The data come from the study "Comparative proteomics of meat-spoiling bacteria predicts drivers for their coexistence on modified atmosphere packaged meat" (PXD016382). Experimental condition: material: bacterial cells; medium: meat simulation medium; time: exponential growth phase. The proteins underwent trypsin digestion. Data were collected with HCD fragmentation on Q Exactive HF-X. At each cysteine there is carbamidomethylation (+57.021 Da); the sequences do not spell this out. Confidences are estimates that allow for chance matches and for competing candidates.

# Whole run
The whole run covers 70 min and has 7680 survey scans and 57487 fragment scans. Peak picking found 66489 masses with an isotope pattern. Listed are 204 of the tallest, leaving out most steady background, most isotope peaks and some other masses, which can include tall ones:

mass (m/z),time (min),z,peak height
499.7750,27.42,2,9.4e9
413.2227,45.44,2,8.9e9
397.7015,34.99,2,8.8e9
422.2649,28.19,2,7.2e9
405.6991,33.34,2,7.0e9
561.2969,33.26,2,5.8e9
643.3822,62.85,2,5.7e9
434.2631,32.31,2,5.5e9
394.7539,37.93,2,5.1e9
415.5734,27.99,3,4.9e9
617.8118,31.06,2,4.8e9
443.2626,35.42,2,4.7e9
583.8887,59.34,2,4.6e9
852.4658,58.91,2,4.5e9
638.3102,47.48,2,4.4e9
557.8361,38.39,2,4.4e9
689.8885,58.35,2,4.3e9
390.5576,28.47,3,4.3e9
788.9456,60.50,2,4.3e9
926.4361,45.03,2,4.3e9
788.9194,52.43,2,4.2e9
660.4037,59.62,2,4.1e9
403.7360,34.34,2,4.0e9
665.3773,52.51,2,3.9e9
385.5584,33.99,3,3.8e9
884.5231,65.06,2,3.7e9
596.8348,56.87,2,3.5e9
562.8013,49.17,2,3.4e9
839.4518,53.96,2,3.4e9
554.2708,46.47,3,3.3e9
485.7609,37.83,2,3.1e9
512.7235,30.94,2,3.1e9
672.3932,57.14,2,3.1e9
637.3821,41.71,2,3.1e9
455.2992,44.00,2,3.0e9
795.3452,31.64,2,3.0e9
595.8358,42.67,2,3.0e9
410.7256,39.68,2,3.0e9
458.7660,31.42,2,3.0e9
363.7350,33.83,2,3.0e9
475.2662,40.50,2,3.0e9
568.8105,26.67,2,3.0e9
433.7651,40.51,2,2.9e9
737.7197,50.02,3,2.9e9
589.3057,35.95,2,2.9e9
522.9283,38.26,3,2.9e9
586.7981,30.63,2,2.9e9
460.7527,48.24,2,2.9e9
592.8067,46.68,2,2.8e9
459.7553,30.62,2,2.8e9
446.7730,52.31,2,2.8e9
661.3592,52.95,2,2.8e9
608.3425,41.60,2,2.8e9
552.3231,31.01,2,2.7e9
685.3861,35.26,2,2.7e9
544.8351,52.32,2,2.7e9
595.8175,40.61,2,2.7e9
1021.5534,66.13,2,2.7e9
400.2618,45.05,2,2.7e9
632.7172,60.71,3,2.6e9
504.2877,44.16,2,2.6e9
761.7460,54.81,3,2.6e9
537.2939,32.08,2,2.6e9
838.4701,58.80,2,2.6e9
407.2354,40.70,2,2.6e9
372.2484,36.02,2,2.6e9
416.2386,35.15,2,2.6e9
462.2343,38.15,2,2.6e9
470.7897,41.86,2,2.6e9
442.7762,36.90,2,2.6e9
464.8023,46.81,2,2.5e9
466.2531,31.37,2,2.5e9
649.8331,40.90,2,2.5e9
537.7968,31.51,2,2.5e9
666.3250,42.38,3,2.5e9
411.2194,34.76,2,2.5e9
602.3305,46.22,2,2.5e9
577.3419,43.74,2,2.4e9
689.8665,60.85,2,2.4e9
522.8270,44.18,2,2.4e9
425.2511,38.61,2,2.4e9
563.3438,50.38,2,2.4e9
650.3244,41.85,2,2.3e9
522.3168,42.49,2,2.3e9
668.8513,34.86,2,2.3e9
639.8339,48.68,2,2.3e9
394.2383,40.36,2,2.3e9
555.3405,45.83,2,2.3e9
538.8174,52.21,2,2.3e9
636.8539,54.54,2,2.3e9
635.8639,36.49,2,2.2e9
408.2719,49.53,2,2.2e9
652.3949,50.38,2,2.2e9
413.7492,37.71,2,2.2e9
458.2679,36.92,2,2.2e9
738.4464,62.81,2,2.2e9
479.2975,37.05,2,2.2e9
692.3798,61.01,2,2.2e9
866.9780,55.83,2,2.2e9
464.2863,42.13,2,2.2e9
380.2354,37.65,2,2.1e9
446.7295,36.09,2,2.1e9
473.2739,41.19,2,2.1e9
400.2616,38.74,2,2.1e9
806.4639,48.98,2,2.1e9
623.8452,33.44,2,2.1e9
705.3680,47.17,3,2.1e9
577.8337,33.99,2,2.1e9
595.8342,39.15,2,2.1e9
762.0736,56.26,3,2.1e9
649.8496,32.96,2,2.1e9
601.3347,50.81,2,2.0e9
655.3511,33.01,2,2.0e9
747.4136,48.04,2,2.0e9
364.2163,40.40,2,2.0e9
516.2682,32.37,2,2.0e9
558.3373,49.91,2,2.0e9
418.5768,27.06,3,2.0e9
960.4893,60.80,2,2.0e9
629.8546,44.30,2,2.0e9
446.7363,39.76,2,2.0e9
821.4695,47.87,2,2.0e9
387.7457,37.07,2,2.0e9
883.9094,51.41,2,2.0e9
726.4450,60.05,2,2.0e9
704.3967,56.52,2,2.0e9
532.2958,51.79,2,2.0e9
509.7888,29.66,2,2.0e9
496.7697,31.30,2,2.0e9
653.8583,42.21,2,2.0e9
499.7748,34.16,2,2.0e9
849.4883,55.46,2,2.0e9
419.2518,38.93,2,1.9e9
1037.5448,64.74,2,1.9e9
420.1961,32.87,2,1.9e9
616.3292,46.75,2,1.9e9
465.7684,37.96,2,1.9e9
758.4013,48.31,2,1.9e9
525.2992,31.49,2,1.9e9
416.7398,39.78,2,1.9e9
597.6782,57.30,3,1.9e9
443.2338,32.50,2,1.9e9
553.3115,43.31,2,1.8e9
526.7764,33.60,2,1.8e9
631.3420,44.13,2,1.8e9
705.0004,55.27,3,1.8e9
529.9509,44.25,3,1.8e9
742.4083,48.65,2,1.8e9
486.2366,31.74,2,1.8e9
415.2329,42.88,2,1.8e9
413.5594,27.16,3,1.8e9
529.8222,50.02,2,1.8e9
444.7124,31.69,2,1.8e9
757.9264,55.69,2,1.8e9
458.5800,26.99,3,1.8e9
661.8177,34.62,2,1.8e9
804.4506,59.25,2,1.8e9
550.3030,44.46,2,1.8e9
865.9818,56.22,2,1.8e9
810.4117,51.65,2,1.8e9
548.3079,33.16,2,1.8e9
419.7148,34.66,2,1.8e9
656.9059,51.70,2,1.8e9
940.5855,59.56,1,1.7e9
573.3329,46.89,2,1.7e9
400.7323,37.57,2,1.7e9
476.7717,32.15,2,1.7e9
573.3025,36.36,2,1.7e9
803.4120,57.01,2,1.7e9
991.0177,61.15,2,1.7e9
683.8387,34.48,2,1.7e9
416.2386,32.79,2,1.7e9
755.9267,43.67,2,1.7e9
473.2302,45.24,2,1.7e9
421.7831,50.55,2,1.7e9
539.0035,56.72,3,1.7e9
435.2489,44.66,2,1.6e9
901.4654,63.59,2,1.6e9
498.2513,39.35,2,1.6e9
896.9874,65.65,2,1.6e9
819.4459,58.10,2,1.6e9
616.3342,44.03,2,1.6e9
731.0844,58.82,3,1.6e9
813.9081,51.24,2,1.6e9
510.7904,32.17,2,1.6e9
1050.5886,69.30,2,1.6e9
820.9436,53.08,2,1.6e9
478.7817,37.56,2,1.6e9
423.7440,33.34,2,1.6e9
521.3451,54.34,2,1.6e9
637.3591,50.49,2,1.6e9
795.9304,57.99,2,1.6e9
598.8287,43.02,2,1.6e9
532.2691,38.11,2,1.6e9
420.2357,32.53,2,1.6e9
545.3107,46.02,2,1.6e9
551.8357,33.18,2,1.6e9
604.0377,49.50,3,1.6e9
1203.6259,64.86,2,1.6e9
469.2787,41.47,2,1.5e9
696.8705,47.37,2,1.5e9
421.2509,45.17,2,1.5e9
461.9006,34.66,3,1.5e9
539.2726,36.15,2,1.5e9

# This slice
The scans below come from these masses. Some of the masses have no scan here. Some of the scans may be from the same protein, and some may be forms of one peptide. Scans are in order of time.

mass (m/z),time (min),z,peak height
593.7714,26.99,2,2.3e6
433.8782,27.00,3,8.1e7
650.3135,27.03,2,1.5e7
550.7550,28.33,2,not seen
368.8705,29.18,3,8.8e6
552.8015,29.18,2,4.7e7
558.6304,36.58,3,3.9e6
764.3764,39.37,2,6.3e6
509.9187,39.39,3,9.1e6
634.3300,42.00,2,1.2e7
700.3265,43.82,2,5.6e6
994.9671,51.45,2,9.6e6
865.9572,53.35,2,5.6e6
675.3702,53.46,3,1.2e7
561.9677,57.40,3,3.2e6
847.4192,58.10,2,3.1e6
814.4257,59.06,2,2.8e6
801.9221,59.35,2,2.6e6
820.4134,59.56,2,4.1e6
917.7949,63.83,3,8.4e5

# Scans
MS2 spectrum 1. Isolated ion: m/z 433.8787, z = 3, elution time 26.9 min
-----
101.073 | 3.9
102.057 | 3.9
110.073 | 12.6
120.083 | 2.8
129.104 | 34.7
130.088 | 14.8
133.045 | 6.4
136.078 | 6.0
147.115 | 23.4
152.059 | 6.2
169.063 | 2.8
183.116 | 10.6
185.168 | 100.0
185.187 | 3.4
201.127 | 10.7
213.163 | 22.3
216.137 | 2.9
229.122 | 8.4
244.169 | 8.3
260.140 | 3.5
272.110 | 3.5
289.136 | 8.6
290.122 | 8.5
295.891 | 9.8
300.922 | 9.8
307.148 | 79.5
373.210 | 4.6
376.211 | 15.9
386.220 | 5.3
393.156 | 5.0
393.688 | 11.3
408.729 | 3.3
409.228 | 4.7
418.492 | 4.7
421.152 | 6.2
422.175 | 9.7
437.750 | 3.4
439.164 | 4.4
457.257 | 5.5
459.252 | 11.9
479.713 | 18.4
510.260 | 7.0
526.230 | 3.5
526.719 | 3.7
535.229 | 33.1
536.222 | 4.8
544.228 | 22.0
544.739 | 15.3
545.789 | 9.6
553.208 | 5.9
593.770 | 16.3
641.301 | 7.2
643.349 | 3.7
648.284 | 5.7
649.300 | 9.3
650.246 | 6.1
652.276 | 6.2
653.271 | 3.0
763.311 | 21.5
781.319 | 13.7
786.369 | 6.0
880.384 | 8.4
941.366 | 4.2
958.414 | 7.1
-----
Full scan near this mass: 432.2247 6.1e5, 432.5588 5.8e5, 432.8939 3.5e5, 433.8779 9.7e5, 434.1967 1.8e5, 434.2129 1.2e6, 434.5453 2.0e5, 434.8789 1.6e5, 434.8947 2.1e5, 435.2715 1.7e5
Leading candidate: LVEGDHNIDCK (0.99)
Assignments:
- 147.115: y1
- 307.148: y2
- 422.175: y3
- 786.369: y6
- 393.688: y6++
- 958.414: y8
- 479.713: y8++
- 593.770: y10++
- 213.163: b2
- 129.104: y1-H2O
- 130.088: y1-NH3
- 289.136: y2-H2O
- 290.122: y2-NH3
- 535.229: y9-H2O++
- 185.168: a2
- 201.127: int(VE-CO)
- 229.122: int(VE)
- 439.164: int(EGDH)
- 102.057: Imm-E
- 110.073: Imm-H
- 133.045: Imm-C(cam)

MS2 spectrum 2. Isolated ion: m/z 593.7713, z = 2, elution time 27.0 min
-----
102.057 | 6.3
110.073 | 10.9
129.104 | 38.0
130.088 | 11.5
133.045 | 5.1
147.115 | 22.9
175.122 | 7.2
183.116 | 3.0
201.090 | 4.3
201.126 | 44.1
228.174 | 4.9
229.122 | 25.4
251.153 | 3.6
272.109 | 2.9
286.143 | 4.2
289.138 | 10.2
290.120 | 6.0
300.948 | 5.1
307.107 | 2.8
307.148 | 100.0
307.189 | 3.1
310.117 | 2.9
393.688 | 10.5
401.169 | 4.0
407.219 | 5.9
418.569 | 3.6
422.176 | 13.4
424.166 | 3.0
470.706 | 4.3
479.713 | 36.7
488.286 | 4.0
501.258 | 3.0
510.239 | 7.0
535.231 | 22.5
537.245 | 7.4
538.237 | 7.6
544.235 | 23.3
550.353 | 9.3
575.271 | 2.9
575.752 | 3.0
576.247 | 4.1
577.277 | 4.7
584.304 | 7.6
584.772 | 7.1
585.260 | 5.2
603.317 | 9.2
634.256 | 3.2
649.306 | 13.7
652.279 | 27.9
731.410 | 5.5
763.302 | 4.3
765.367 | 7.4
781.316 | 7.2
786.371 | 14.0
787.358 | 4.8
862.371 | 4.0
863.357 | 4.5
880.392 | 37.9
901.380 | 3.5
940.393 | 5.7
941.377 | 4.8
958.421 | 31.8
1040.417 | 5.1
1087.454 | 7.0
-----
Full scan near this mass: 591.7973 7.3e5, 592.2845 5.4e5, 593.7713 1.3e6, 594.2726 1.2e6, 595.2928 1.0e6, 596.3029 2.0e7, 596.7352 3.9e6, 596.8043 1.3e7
Relative to scan 1, the neutral mass is about 113.09 Da lighter. The two peak together, so the shorter may have broken off the longer in the ion source. Recurring here: that scan's y1, y2, y3, y6, y6++, y8 and y8++.
Leading candidate: VEGDHNIDCK (0.99)
Assignments:
- 147.115: y1
- 307.148: y2
- 422.176: y3
- 649.306: y5
- 786.371: y6
- 393.688: y6++
- 958.421: y8
- 479.713: y8++
- 1087.454: y9
- 544.235: y9++
- 229.122: b2
- 286.143: b3
- 401.169: b4
- 538.237: b5
- 652.279: b6
- 765.367: b7
- 880.392: b8
- 1040.417: b9
- 129.104: y1-H2O
- 130.088: y1-NH3
- 289.138: y2-H2O
- 290.120: y2-NH3
- 470.706: y8-H2O++
- 535.231: y9-H2O++
- 863.357: b8-NH3
- 201.126: a2
- 510.239: a5
- 585.260: prec-NH3++
- 310.117: int(GDH)
- 424.166: int(GDHN)
- 102.057: Imm-E
- 110.073: Imm-H
- 133.045: Imm-C(cam)

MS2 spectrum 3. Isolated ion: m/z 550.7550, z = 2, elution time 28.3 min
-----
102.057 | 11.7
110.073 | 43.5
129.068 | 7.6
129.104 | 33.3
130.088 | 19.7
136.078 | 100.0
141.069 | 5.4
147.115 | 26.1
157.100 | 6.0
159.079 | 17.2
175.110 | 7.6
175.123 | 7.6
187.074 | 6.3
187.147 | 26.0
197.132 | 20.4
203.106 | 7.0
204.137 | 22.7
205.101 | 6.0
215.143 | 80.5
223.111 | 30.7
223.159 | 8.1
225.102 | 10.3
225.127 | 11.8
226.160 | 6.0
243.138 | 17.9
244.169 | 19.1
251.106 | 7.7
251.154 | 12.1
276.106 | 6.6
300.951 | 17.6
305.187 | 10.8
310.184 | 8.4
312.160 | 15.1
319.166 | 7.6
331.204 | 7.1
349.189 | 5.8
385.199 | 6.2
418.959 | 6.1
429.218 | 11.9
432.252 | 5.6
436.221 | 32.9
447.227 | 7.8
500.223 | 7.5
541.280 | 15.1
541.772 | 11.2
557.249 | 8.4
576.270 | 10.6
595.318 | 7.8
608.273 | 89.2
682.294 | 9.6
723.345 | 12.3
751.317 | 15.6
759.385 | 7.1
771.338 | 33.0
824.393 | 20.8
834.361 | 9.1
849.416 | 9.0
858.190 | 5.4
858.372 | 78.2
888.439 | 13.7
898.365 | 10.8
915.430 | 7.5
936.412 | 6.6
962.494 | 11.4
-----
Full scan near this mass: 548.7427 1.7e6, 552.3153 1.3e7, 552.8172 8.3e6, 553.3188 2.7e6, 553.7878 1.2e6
Leading candidate: ELSYGDSSSR (0.99)
Assignments:
- 175.123: y1
- 349.189: y3
- 436.221: y4
- 608.273: y6
- 771.338: y7
- 858.372: y8
- 243.138: b2
- 225.127: b2-H2O
- 312.160: b3-H2O
- 102.057: a1
- 215.143: a2
- 223.111: int(SY-CO)
- 251.106: int(SY)
- 136.078: Imm-Y
Probable co-eluting peptide: AGM[Oxidation]TFEQDGK, 2+, precursor 550.25. Ions: b2 129.068, y1 147.115, y2 204.137, b3 276.106, y3 319.166, y4 447.227, y5 576.270, y6 723.345, y7 824.393

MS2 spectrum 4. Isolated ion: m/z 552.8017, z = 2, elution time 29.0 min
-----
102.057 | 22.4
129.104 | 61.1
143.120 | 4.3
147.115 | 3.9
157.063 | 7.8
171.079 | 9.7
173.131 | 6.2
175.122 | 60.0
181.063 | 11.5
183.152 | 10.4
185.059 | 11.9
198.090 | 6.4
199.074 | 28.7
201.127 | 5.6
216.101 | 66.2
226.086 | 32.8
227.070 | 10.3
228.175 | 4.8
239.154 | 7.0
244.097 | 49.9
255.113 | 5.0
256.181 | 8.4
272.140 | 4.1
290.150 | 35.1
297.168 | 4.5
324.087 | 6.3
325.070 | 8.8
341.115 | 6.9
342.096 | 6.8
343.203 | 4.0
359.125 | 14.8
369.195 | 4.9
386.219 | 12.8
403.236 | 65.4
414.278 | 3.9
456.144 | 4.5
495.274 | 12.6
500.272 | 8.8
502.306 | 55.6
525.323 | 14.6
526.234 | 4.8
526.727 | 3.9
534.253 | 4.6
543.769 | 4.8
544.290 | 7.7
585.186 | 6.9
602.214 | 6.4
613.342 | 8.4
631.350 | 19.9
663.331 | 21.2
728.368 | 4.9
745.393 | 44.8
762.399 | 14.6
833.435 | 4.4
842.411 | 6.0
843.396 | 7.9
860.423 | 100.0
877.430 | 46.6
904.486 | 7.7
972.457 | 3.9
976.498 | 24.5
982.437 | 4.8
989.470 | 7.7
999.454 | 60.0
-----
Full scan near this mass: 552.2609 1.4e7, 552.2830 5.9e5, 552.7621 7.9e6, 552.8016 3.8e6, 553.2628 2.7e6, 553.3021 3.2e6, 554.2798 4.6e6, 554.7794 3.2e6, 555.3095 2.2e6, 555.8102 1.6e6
Leading candidate: KVDVYNPGGR (0.99)
Assignments:
- 175.122: y1
- 386.219: y4
- 663.331: y6
- 762.399: y7
- 877.430: y8
- 976.498: y9
- 228.175: b2
- 343.203: b3
- 272.140: y3-NH3
- 369.195: y4-NH3
- 544.290: prec-NH3++
Probable co-eluting peptide: NEDNEVIDR, 2+, precursor 552.26. Ions: b2 244.097, y2 290.150, b3 359.125, y3 403.236, y4 502.306, b5 602.214, y5 631.350, y6 745.393, y7 860.423, y8 989.470

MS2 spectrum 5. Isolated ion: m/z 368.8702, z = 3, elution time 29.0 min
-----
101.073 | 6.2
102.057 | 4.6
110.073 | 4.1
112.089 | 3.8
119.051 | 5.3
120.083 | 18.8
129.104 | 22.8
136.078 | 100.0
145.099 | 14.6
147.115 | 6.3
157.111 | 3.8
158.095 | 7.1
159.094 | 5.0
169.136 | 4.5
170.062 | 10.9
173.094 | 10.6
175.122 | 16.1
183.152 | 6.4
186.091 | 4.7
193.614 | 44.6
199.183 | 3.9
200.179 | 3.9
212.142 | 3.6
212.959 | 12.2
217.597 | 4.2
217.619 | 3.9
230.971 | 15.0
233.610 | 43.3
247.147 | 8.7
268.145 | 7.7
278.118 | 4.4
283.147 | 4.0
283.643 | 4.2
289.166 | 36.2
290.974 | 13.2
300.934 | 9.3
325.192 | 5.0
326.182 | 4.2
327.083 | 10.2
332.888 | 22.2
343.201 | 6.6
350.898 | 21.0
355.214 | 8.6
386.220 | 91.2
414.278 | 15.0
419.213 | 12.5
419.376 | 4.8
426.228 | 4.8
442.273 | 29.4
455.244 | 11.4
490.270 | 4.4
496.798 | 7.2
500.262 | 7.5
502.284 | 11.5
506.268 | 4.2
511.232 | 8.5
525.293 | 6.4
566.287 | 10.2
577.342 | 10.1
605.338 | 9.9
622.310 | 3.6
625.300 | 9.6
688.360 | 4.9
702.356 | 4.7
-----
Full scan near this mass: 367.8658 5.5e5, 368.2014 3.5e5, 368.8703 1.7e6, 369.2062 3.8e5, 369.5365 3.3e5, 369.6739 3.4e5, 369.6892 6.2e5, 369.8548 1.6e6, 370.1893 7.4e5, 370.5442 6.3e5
Same neutral mass as scan 4, at another charge and at about the same time. Recurring here: that scan's b3, y1 and y4.
Leading candidate: KVDVYNPGGR (0.99)
Assignments:
- 175.122: y1
- 289.166: y3
- 386.220: y4
- 193.614: y4++
- 500.262: y5
- 343.201: b3
- 442.273: b4
- 605.338: b5
- 157.111: y1-H2O
- 158.095: y1-NH3
- 325.192: b3-H2O
- 702.356: b6-NH3
- 200.179: a2
- 414.278: a4
- 577.342: a5
- 278.118: int(YN)
- 112.089: Imm-R-NH3
- 136.078: Imm-Y

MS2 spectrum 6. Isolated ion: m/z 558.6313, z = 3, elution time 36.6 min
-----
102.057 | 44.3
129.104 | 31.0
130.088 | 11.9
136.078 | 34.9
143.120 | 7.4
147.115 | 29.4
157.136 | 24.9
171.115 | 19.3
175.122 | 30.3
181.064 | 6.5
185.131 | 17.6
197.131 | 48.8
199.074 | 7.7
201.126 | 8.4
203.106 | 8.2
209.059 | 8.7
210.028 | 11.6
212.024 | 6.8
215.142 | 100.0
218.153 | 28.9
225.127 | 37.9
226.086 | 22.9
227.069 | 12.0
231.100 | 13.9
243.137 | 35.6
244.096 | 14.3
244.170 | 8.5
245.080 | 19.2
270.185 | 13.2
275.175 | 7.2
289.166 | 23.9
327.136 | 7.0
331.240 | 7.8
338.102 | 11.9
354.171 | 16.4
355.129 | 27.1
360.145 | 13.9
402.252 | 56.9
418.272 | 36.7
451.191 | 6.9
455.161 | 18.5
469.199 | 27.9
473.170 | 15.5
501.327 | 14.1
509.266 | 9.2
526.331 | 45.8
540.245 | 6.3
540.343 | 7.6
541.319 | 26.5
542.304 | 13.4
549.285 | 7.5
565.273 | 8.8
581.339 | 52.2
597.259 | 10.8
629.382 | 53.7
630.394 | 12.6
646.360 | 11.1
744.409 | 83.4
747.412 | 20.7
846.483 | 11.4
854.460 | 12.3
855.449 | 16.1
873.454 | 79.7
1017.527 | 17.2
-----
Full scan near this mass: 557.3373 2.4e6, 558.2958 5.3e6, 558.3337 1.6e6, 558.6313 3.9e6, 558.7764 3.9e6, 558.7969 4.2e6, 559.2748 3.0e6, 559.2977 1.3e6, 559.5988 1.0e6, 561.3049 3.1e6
Leading candidate: LATEEIYTNNHLQK (0.90)
Assignments:
- 147.115: y1
- 275.175: y2
- 854.460: y7
- 1017.527: y8
- 509.266: y8++
- 185.131: b2
- 129.104: y1-H2O
- 130.088: y1-NH3
- 157.136: a2
- 102.057: Imm-E
- 136.078: Imm-Y
Probable co-eluting peptide: ELEDAGVINR, 2+, precursor 558.30. Ions: y1 175.122, b2 243.137, y2 289.166, y3 402.252, y6 629.382, y7 744.409, y8 873.454

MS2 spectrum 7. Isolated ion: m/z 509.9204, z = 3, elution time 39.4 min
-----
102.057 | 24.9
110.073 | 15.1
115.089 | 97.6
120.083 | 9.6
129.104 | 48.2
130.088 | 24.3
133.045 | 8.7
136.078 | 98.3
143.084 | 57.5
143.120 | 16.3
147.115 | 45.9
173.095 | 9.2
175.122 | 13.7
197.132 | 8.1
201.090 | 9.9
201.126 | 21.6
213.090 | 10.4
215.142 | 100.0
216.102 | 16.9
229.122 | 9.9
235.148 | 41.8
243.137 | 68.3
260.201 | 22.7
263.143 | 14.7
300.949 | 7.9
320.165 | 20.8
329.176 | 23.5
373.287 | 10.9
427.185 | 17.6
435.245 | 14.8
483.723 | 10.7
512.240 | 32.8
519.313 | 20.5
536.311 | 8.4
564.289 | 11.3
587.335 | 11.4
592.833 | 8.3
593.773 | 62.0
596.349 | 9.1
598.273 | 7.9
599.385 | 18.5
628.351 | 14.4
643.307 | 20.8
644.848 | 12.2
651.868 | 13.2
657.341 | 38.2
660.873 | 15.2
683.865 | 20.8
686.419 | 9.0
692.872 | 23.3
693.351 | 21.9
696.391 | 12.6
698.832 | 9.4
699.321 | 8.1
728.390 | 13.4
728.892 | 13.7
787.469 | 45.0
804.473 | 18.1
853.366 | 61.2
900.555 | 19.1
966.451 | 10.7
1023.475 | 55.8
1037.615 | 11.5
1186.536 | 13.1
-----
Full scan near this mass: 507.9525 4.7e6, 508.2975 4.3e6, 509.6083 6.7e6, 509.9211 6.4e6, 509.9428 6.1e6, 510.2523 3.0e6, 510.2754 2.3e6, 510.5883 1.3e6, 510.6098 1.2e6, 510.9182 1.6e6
Leading candidate: LEVYGICEECKK (0.99)
Assignments:
- 147.115: y1
- 435.245: y3
- 564.289: y4
- 853.366: y6
- 427.185: y6++
- 966.451: y7
- 1023.475: y8
- 512.240: y8++
- 1186.536: y9
- 593.773: y9++
- 643.307: y10++
- 243.137: b2
- 129.104: y1-H2O
- 130.088: y1-NH3
- 698.832: y11-H2O++
- 699.321: y11-NH3++
- 215.142: a2
- 201.126: int(EV-CO)
- 229.122: int(EV)
- 235.148: int(VY-CO)
- 263.143: int(VY)
- 320.165: int(VYG)
- 102.057: Imm-E
- 133.045: Imm-C(cam)
- 136.078: Imm-Y
Probable co-eluting peptide: AAEAM[Oxidation]HITSPELLK, 3+, precursor 509.61. Ions: b2 143.084, y2 260.201, y3 373.287, y5 599.385, y6 686.419, y7 787.469, y8 900.555, y9 1037.615

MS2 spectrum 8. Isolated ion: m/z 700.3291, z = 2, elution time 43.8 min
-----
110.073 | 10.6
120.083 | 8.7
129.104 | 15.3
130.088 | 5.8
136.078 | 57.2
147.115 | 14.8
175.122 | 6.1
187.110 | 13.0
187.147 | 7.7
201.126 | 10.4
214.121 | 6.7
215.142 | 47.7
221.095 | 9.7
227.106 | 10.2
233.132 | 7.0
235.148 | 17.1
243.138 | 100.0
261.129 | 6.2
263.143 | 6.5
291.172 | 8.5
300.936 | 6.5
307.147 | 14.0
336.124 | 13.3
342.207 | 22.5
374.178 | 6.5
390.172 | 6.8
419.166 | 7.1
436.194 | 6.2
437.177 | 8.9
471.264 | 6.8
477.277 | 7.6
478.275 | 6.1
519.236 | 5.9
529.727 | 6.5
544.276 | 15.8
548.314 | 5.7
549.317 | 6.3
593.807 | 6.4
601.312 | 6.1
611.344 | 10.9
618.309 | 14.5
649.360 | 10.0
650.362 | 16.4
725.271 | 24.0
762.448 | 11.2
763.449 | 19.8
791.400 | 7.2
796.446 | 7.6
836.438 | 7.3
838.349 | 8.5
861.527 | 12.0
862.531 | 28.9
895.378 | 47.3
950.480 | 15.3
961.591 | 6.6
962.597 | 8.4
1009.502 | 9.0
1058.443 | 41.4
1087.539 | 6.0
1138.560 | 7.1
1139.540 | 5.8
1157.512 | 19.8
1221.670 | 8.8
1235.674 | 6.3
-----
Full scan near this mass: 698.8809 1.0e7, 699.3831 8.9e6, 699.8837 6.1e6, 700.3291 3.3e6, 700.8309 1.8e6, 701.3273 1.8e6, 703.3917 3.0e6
Against scan 7, this peptide measures about 128.10 Da lighter. Recurring here: scan 7's b2 and y1. Shifted by that mass: that scan's y3 to 307.147 (y2 here), y4 to 436.194 (y3 here), y6 to 725.271 (y5 here), y7 to 838.349 (y6 here), y8 to 895.378 (y7 here).
Leading candidate: LEVYGICEECK (0.99)
Assignments:
- 147.115: y1
- 307.147: y2
- 436.194: y3
- 725.271: y5
- 838.349: y6
- 895.378: y7
- 1058.443: y8
- 529.727: y8++
- 1157.512: y9
- 243.138: b2
- 342.207: b3
- 129.104: y1-H2O
- 130.088: y1-NH3
- 419.166: y3-NH3
- 215.142: a2
- 235.148: int(VY-CO)
- 263.143: int(VY)
- 136.078: Imm-Y
Probable co-eluting peptide: YGDTVVLTASVGSK, 2+, precursor 698.88. Ions: b2 221.095, y3 291.172, b3 336.124, b4 437.177, y5 477.277, y6 548.314, y7 649.360, y8 762.448

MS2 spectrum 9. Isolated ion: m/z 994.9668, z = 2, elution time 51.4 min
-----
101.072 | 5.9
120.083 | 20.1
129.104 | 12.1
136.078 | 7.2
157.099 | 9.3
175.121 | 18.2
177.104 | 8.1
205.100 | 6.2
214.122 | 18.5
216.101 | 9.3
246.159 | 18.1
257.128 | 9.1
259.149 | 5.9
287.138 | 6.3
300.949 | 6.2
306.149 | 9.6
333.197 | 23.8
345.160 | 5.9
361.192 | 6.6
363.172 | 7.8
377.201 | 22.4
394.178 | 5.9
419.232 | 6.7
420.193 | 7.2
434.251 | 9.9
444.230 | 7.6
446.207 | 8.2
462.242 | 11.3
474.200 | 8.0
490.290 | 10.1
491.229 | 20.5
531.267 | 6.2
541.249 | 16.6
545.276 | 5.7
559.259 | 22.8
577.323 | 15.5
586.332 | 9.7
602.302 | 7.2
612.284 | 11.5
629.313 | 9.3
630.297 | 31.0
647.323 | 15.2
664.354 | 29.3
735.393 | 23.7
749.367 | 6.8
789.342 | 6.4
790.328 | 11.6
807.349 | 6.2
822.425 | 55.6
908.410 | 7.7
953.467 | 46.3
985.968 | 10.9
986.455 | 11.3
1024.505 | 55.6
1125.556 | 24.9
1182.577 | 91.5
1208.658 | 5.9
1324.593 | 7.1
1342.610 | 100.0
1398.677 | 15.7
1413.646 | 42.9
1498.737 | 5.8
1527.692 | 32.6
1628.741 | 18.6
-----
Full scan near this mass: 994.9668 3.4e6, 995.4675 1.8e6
Leading candidate: GVGFTNACGTAMSASSLMAR (0.99)
Assignments:
- 175.121: y1
- 246.159: y2
- 377.201: y3
- 490.290: y4
- 577.323: y5
- 664.354: y6
- 735.393: y7
- 822.425: y8
- 953.467: y9
- 1024.505: y10
- 1125.556: y11
- 1182.577: y12
- 1342.610: y13
- 1413.646: y14
- 1527.692: y15
- 1628.741: y16
- 157.099: b2
- 214.122: b3
- 361.192: b4
- 462.242: b5
- 647.323: b7
- 807.349: b8
- 1324.593: y13-H2O
- 908.410: y18-NH3++
- 444.230: b5-H2O
- 559.259: b6-NH3
- 629.313: b7-H2O
- 630.297: b7-NH3
- 789.342: b8-H2O
- 790.328: b8-NH3
- 129.104: a2
- 333.197: a4
- 985.968: prec-H2O++
- 986.455: prec-NH3++
- 177.104: int(GF-CO)
- 205.100: int(GF)
- 216.101: int(TN)
- 287.138: int(TNA)
- 306.149: int(GFT)
- 345.160: int(FTN-H2O)
- 363.172: int(FTN)
- 420.193: int(GFTN)
- 120.083: Imm-F

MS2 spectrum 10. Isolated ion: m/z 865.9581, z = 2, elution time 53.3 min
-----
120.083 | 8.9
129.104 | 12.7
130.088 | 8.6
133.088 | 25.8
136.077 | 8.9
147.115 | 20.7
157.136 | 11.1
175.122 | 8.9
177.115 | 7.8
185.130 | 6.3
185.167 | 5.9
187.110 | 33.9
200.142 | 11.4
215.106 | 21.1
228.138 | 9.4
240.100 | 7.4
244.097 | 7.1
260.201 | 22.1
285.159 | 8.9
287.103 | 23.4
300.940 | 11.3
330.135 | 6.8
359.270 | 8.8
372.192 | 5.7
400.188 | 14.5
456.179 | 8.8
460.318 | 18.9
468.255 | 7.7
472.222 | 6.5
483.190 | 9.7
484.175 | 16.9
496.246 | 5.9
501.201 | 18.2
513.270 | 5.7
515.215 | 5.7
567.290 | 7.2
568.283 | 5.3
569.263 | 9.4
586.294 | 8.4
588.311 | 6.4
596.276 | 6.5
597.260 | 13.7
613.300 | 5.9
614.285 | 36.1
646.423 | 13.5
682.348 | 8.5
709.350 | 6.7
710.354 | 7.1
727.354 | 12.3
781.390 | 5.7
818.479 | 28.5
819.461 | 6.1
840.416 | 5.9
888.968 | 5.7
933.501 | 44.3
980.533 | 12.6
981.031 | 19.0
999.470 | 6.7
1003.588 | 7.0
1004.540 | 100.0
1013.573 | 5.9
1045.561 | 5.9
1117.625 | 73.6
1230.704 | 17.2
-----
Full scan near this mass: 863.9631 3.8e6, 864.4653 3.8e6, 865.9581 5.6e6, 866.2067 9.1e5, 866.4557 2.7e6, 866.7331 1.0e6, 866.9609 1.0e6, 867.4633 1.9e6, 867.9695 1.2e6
Leading candidate: DVN[Deamidated]GNLLADGDSVTVIK (0.99)
Assignments:
- 147.115: y1
- 260.201: y2
- 359.270: y3
- 460.318: y4
- 646.423: y6
- 818.479: y8
- 933.501: y9
- 1004.540: y10
- 1117.625: y11
- 1230.704: y12
- 215.106: b2
- 330.135: b3
- 501.201: b5
- 614.285: b6
- 129.104: y1-H2O
- 130.088: y1-NH3
- 483.190: b5-H2O
- 484.175: b5-NH3
- 596.276: b6-H2O
- 597.260: b6-NH3
- 781.390: b8-NH3
- 187.110: a2
- 586.294: a6
- 157.136: int(LA-CO)
- 185.130: int(LA)
- 200.142: int(NL-CO)
- 228.138: int(NL)
- 244.097: int(ADG)
- 285.159: int(GNL)
- 287.103: int(N[Deamidated]GN)
- 400.188: int(N[Deamidated]GNL)

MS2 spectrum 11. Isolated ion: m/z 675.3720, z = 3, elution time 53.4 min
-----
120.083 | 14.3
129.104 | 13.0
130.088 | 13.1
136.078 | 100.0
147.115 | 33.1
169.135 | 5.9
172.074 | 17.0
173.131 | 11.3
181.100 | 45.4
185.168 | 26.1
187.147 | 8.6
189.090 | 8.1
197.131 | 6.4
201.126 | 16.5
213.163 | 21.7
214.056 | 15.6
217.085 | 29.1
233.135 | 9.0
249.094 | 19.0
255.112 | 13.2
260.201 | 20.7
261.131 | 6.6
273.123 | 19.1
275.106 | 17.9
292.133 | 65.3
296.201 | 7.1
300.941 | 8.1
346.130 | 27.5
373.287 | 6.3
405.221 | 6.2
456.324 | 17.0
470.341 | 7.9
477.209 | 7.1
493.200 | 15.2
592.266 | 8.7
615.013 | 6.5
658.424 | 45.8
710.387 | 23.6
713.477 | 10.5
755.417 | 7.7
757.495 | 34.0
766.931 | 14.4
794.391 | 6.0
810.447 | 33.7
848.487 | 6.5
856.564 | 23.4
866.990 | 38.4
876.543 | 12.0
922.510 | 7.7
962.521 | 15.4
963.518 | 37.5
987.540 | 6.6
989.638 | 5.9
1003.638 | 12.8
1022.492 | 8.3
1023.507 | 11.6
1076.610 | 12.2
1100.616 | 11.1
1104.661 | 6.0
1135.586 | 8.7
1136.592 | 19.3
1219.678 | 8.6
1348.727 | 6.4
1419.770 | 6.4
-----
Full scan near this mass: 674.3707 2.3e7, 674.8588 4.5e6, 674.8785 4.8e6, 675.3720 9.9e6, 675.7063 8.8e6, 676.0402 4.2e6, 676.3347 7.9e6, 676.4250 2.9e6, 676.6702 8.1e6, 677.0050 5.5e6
Leading candidate: YQLSLAEDDLYSRPLLK (0.99)
Assignments:
- 147.115: y1
- 260.201: y2
- 373.287: y3
- 187.147: y3++
- 470.341: y4
- 713.477: y6
- 876.543: y7
- 989.638: y8
- 1104.661: y9
- 1219.678: y10
- 1348.727: y11
- 1419.770: y12
- 710.387: y12++
- 766.931: y13++
- 810.447: y14++
- 866.990: y15++
- 292.133: b2
- 405.221: b3
- 129.104: y1-H2O
- 130.088: y1-NH3
- 922.510: y16-NH3++
- 275.106: b2-NH3
- 173.131: int(LS-CO)
- 201.126: int(LS)
- 136.078: Imm-Y
Probable co-eluting peptide: TDEFVVPTVITK, 2+, precursor 674.88. Ions: b2 217.085, b3 346.130, b4 493.200, b5 592.266, y6 658.424, y7 757.495, y8 856.564, y9 1003.638

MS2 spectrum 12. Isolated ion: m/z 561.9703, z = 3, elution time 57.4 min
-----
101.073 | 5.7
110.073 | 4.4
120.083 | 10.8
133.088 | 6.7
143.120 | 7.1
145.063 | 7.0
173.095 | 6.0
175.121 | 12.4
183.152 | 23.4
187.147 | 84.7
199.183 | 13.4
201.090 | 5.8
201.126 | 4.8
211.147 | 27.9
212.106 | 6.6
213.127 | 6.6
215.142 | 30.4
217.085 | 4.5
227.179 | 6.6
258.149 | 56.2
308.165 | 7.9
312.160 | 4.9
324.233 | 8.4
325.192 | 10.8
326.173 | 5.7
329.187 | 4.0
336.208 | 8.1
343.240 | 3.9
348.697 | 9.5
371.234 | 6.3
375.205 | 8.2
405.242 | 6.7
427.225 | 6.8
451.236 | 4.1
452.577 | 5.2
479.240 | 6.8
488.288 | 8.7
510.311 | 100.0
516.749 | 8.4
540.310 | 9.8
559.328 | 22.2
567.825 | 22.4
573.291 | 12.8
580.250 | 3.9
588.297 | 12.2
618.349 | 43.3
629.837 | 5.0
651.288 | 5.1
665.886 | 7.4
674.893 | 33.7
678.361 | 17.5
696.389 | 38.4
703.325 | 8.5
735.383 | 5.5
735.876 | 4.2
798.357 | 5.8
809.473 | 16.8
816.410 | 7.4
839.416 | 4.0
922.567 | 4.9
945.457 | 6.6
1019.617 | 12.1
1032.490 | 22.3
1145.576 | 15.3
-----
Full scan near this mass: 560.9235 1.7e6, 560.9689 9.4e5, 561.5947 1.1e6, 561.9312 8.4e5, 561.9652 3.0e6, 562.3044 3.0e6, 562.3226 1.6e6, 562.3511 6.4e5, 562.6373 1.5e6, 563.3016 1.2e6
Leading candidate: TLNPLLSEIDHFER (0.99)
Assignments:
- 175.121: y1
- 451.236: y3
- 588.297: y4
- 703.325: y5
- 816.410: y6
- 945.457: y7
- 1032.490: y8
- 516.749: y8++
- 1145.576: y9
- 573.291: y9++
- 629.837: y10++
- 678.361: y11++
- 452.577: y11+++
- 735.383: y12++
- 215.142: b2
- 329.187: b3
- 312.160: b3-NH3
- 187.147: a2
- 324.233: int(PLL)
- 325.192: int(LNP)
- 540.310: int(PLLSE)
- 110.073: Imm-H
- 120.083: Imm-F

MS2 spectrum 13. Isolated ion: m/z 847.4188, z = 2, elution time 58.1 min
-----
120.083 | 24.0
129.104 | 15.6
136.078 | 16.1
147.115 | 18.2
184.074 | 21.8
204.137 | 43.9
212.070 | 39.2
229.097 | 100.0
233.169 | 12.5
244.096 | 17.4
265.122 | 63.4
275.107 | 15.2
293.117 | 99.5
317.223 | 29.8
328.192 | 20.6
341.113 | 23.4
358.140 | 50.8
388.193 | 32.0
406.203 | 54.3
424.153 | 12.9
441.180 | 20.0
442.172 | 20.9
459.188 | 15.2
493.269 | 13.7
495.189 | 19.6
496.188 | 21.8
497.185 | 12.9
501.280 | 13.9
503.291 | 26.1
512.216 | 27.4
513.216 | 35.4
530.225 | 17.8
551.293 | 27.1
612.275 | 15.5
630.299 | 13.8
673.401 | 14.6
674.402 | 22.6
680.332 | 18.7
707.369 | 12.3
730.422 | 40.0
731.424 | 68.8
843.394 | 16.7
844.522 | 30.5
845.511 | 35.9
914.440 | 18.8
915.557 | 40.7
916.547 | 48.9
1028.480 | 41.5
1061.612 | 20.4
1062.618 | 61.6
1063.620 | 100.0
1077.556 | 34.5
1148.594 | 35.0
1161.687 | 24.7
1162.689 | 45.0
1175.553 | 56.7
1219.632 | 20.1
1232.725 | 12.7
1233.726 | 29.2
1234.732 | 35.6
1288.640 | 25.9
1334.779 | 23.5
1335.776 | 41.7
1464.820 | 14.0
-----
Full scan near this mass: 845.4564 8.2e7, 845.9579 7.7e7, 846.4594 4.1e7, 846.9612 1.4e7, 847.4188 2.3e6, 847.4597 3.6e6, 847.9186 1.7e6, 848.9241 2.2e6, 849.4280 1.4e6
Leading candidate: EYLLFNAYEFQEK (0.99)
Assignments:
- 147.115: y1
- 551.293: y4
- 680.332: y5
- 843.394: y6
- 914.440: y7
- 1028.480: y8
- 1175.553: y9
- 1288.640: y10
- 293.117: b2
- 406.203: b3
- 129.104: y1-H2O
- 275.107: b2-H2O
- 388.193: b3-H2O
- 501.280: b4-H2O
- 265.122: a2
- 120.083: Imm-F
- 136.078: Imm-Y
Probable co-eluting peptide: VDIFAAGDVVDVTGTSK, 2+, precursor 847.45. Ions: b3 328.192, y5 493.269, y7 707.369, y11 1077.556, y12 1148.594, y13 1219.632

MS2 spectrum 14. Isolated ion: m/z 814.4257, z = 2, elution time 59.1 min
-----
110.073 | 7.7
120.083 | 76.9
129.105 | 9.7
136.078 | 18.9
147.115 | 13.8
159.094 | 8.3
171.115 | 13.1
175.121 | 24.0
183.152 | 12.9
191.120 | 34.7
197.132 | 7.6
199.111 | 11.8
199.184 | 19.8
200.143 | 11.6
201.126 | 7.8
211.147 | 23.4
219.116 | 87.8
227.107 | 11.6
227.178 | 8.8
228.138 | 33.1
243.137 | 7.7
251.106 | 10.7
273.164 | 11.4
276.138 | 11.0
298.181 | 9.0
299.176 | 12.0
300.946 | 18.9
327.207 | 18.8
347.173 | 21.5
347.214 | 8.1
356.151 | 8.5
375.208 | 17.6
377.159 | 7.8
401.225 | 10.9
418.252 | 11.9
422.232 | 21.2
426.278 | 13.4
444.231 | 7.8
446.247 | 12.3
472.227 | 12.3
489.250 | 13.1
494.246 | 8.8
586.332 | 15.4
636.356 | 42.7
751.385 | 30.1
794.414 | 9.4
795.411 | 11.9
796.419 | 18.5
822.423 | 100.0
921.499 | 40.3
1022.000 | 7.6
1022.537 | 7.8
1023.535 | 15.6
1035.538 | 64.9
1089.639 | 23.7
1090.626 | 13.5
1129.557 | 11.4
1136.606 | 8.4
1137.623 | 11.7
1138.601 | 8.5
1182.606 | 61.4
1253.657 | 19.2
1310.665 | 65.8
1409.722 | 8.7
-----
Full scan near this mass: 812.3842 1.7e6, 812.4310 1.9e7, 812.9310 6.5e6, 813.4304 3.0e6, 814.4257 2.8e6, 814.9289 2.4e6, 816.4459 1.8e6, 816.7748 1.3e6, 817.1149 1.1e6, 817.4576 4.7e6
Leading candidate: FAVGAFNVADSNFLR (0.99)
Assignments:
- 175.121: y1
- 636.356: y5
- 751.385: y6
- 822.423: y7
- 921.499: y8
- 1035.538: y9
- 1182.606: y10
- 1253.657: y11
- 1310.665: y12
- 219.116: b2
- 375.208: b4
- 446.247: b5
- 418.252: y3-NH3
- 191.120: a2
- 347.214: a4
- 171.115: int(AV)
- 228.138: int(AVG)
- 276.138: int(GAF)
- 299.176: int(AVGA)
- 120.083: Imm-F

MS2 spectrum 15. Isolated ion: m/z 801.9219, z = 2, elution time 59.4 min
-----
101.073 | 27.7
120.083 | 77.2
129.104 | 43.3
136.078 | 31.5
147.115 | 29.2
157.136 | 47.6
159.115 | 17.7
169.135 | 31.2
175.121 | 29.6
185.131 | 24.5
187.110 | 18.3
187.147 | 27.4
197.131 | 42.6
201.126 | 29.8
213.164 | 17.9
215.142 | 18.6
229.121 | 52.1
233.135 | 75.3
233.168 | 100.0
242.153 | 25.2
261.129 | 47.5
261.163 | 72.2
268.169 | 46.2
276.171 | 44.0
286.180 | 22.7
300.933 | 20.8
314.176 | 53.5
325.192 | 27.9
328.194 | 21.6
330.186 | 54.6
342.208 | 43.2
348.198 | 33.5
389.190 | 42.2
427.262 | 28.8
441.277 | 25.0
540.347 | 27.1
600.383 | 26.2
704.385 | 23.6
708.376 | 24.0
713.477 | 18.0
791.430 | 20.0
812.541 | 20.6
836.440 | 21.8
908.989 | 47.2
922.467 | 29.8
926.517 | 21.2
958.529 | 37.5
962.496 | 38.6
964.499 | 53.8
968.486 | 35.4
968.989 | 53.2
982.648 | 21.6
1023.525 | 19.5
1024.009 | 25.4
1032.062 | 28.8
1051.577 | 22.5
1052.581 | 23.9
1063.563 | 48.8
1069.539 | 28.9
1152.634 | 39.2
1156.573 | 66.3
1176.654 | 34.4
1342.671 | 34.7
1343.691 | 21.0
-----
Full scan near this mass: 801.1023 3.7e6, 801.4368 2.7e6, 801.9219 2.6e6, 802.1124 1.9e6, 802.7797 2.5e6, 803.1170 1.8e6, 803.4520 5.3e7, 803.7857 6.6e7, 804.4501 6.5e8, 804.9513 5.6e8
Leading candidate: LFSVSFMDSETLVK (0.99)
Assignments:
- 147.115: y1
- 791.430: y7
- 922.467: y8
- 1069.539: y9
- 1156.573: y10
- 1342.671: y12
- 261.163: b2
- 348.198: b3
- 129.104: y1-H2O
- 330.186: b3-H2O
- 233.168: a2
- 120.083: Imm-F
Probable co-eluting peptide: VDVLLVQQGLFDTR, 2+, precursor 801.96. Ions: y1 175.121, y2 276.171, b3 314.176, b4 427.262, b5 540.347, y6 708.376, y7 836.440, y8 964.499, y9 1063.563, y10 1176.654

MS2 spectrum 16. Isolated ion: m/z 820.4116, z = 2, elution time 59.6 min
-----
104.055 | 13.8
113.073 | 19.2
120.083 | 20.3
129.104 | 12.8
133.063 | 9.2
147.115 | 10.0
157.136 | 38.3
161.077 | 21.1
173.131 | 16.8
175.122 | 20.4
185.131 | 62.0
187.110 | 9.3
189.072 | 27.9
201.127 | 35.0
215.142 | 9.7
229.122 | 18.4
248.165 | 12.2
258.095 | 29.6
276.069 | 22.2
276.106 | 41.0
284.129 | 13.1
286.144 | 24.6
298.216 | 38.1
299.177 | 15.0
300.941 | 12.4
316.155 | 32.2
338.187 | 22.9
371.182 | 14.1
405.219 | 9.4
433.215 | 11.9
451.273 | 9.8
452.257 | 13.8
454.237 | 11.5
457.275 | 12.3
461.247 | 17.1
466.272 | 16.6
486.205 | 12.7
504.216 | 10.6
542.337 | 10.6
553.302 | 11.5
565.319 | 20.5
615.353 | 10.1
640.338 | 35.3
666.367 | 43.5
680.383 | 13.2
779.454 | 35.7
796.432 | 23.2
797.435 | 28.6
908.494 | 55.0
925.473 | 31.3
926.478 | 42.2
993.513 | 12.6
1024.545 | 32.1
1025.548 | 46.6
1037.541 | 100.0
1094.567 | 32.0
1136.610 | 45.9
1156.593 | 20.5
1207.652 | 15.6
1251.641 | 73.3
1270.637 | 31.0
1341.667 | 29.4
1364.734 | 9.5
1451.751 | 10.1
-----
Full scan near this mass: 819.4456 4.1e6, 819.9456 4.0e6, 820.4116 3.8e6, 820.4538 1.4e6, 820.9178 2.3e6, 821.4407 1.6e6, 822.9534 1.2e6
Leading candidate: GMSLDVEELTNLYR (0.90)
Assignments:
- 175.122: y1
- 338.187: y2
- 451.273: y3
- 565.319: y4
- 666.367: y5
- 779.454: y6
- 908.494: y7
- 1037.541: y8
- 1136.610: y9
- 1251.641: y10
- 1364.734: y11
- 1451.751: y12
- 189.072: b2
- 276.106: b3
- 504.216: b5
- 258.095: b3-H2O
- 371.182: b4-H2O
- 486.205: b5-H2O
- 161.077: a2
- 316.155: int(SLD)
- 104.055: Imm-M
Probable co-eluting peptide: ALIANMVEGVSTGFTK, 2+, precursor 819.45. Ions: y1 147.115, b2 185.131, y2 248.165, b3 298.216, y4 452.257, y5 553.302, y6 640.338, y8 796.432, y9 925.473, y10 1024.545

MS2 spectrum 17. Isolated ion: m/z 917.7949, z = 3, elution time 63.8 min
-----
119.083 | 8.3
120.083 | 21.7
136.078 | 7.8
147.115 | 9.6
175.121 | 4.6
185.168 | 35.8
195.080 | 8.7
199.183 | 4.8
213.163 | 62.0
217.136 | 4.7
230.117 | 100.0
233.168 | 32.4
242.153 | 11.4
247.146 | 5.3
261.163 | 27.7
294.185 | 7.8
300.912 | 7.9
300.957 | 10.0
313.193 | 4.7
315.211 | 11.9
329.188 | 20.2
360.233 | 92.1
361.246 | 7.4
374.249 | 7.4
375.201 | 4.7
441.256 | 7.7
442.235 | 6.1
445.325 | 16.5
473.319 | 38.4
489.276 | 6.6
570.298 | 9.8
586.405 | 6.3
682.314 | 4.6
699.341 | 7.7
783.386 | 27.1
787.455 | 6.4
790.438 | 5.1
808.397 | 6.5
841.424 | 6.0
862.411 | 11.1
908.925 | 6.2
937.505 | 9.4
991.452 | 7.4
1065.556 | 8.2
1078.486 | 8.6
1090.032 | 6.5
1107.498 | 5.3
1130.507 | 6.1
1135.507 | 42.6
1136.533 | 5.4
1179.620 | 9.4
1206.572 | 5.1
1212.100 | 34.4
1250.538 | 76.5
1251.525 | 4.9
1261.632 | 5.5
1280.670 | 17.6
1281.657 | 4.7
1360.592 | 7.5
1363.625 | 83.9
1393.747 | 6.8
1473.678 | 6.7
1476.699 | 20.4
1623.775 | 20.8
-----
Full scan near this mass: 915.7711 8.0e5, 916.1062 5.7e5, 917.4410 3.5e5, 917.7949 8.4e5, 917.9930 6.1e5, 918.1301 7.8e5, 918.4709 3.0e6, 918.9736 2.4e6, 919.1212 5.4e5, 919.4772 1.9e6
Leading candidate: TQVPFTNYLTLLTEGHDLSMDEAR (0.90)
Assignments:
- 175.121: y1
- 375.201: y3
- 1130.507: y10
- 1360.592: y12
- 1473.678: y13
- 1090.032: y19++
- 1212.100: y21++
- 808.397: y21+++
- 1261.632: y22++
- 841.424: y22+++
- 230.117: b2
- 329.188: b3
- 120.083: Imm-F
- 136.078: Imm-Y

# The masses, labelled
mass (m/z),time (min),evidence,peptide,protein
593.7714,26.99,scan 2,VEGDHNIDCK,phnA
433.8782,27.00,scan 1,LVEGDHNIDCK,phnA
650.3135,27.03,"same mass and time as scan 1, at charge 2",LVEGDHNIDCK,phnA
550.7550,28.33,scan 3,ELSYGDSSSR,perR
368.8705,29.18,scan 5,KVDVYNPGGR,dapF
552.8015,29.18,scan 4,KVDVYNPGGR,dapF
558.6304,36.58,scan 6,LATEEIYTNNHLQK,Magnesium transporter CorA (A0A1D2LAU8)
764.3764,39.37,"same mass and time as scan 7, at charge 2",LEVYGICEECKK,perR
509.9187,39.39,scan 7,LEVYGICEECKK,perR
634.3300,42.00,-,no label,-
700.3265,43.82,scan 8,LEVYGICEECK,perR
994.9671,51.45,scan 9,GVGFTNACGTAMSASSLMAR,dapF
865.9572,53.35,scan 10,DVN[Deamidated]GNLLADGDSVTVIK,phnA
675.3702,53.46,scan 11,YQLSLAEDDLYSRPLLK,CAP domain-containing protein (A0A1D2KU14)
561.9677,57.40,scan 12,TLNPLLSEIDHFER,Magnesium transporter CorA (A0A1D2LAU8)
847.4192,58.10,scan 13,EYLLFNAYEFQEK,Uncharacterized protein (A0A1D2LF27)
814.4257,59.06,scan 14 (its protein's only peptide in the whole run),FAVGAFNVADSNFLR,Ketose-bisphosphate aldolase (A0A1D2KES5) (rests on one peptide)
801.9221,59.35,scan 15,LFSVSFMDSETLVK,CAP domain-containing protein (A0A1D2KU14)
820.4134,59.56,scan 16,GMSLDVEELTNLYR,CAP domain-containing protein (A0A1D2KU14)
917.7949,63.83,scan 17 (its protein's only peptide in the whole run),TQVPFTNYLTLLTEGHDLSMDEAR,trpD (rests on one peptide)

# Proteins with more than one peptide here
- Scans 1, 2 and 10: 3 peptides of Alkylphosphonate uptake protein in phosphonate metabolism (phnA, A0A1D2KFW7). These scans cover residues 48-64 and 86-96 of its 113 residues.
- Scans 3, 7 and 8: 3 peptides of Transcriptional regulator (Fur family) Peroxide operon regulator PerR (perR, A0A1D2LFS7). These scans cover residues 80-89 and 136-147 of its 149 residues.
- Scans 4, 5 and 9: 2 peptides of Diaminopimelate epimerase (dapF, A0A1D2LWM3). These scans cover residues 220-239 and 249-258 of its 326 residues.
- Scans 6 and 12: 2 peptides of Magnesium transporter CorA (CNY62_10165, A0A1D2LAU8). These scans cover residues 133-146 and 189-202 of its 312 residues.
- Scans 11, 15 and 16: 3 peptides of CAP domain-containing protein (CNY62_02270, A0A1D2KU14). These scans cover residues 155-171, 189-202 and 231-244 of its 354 residues.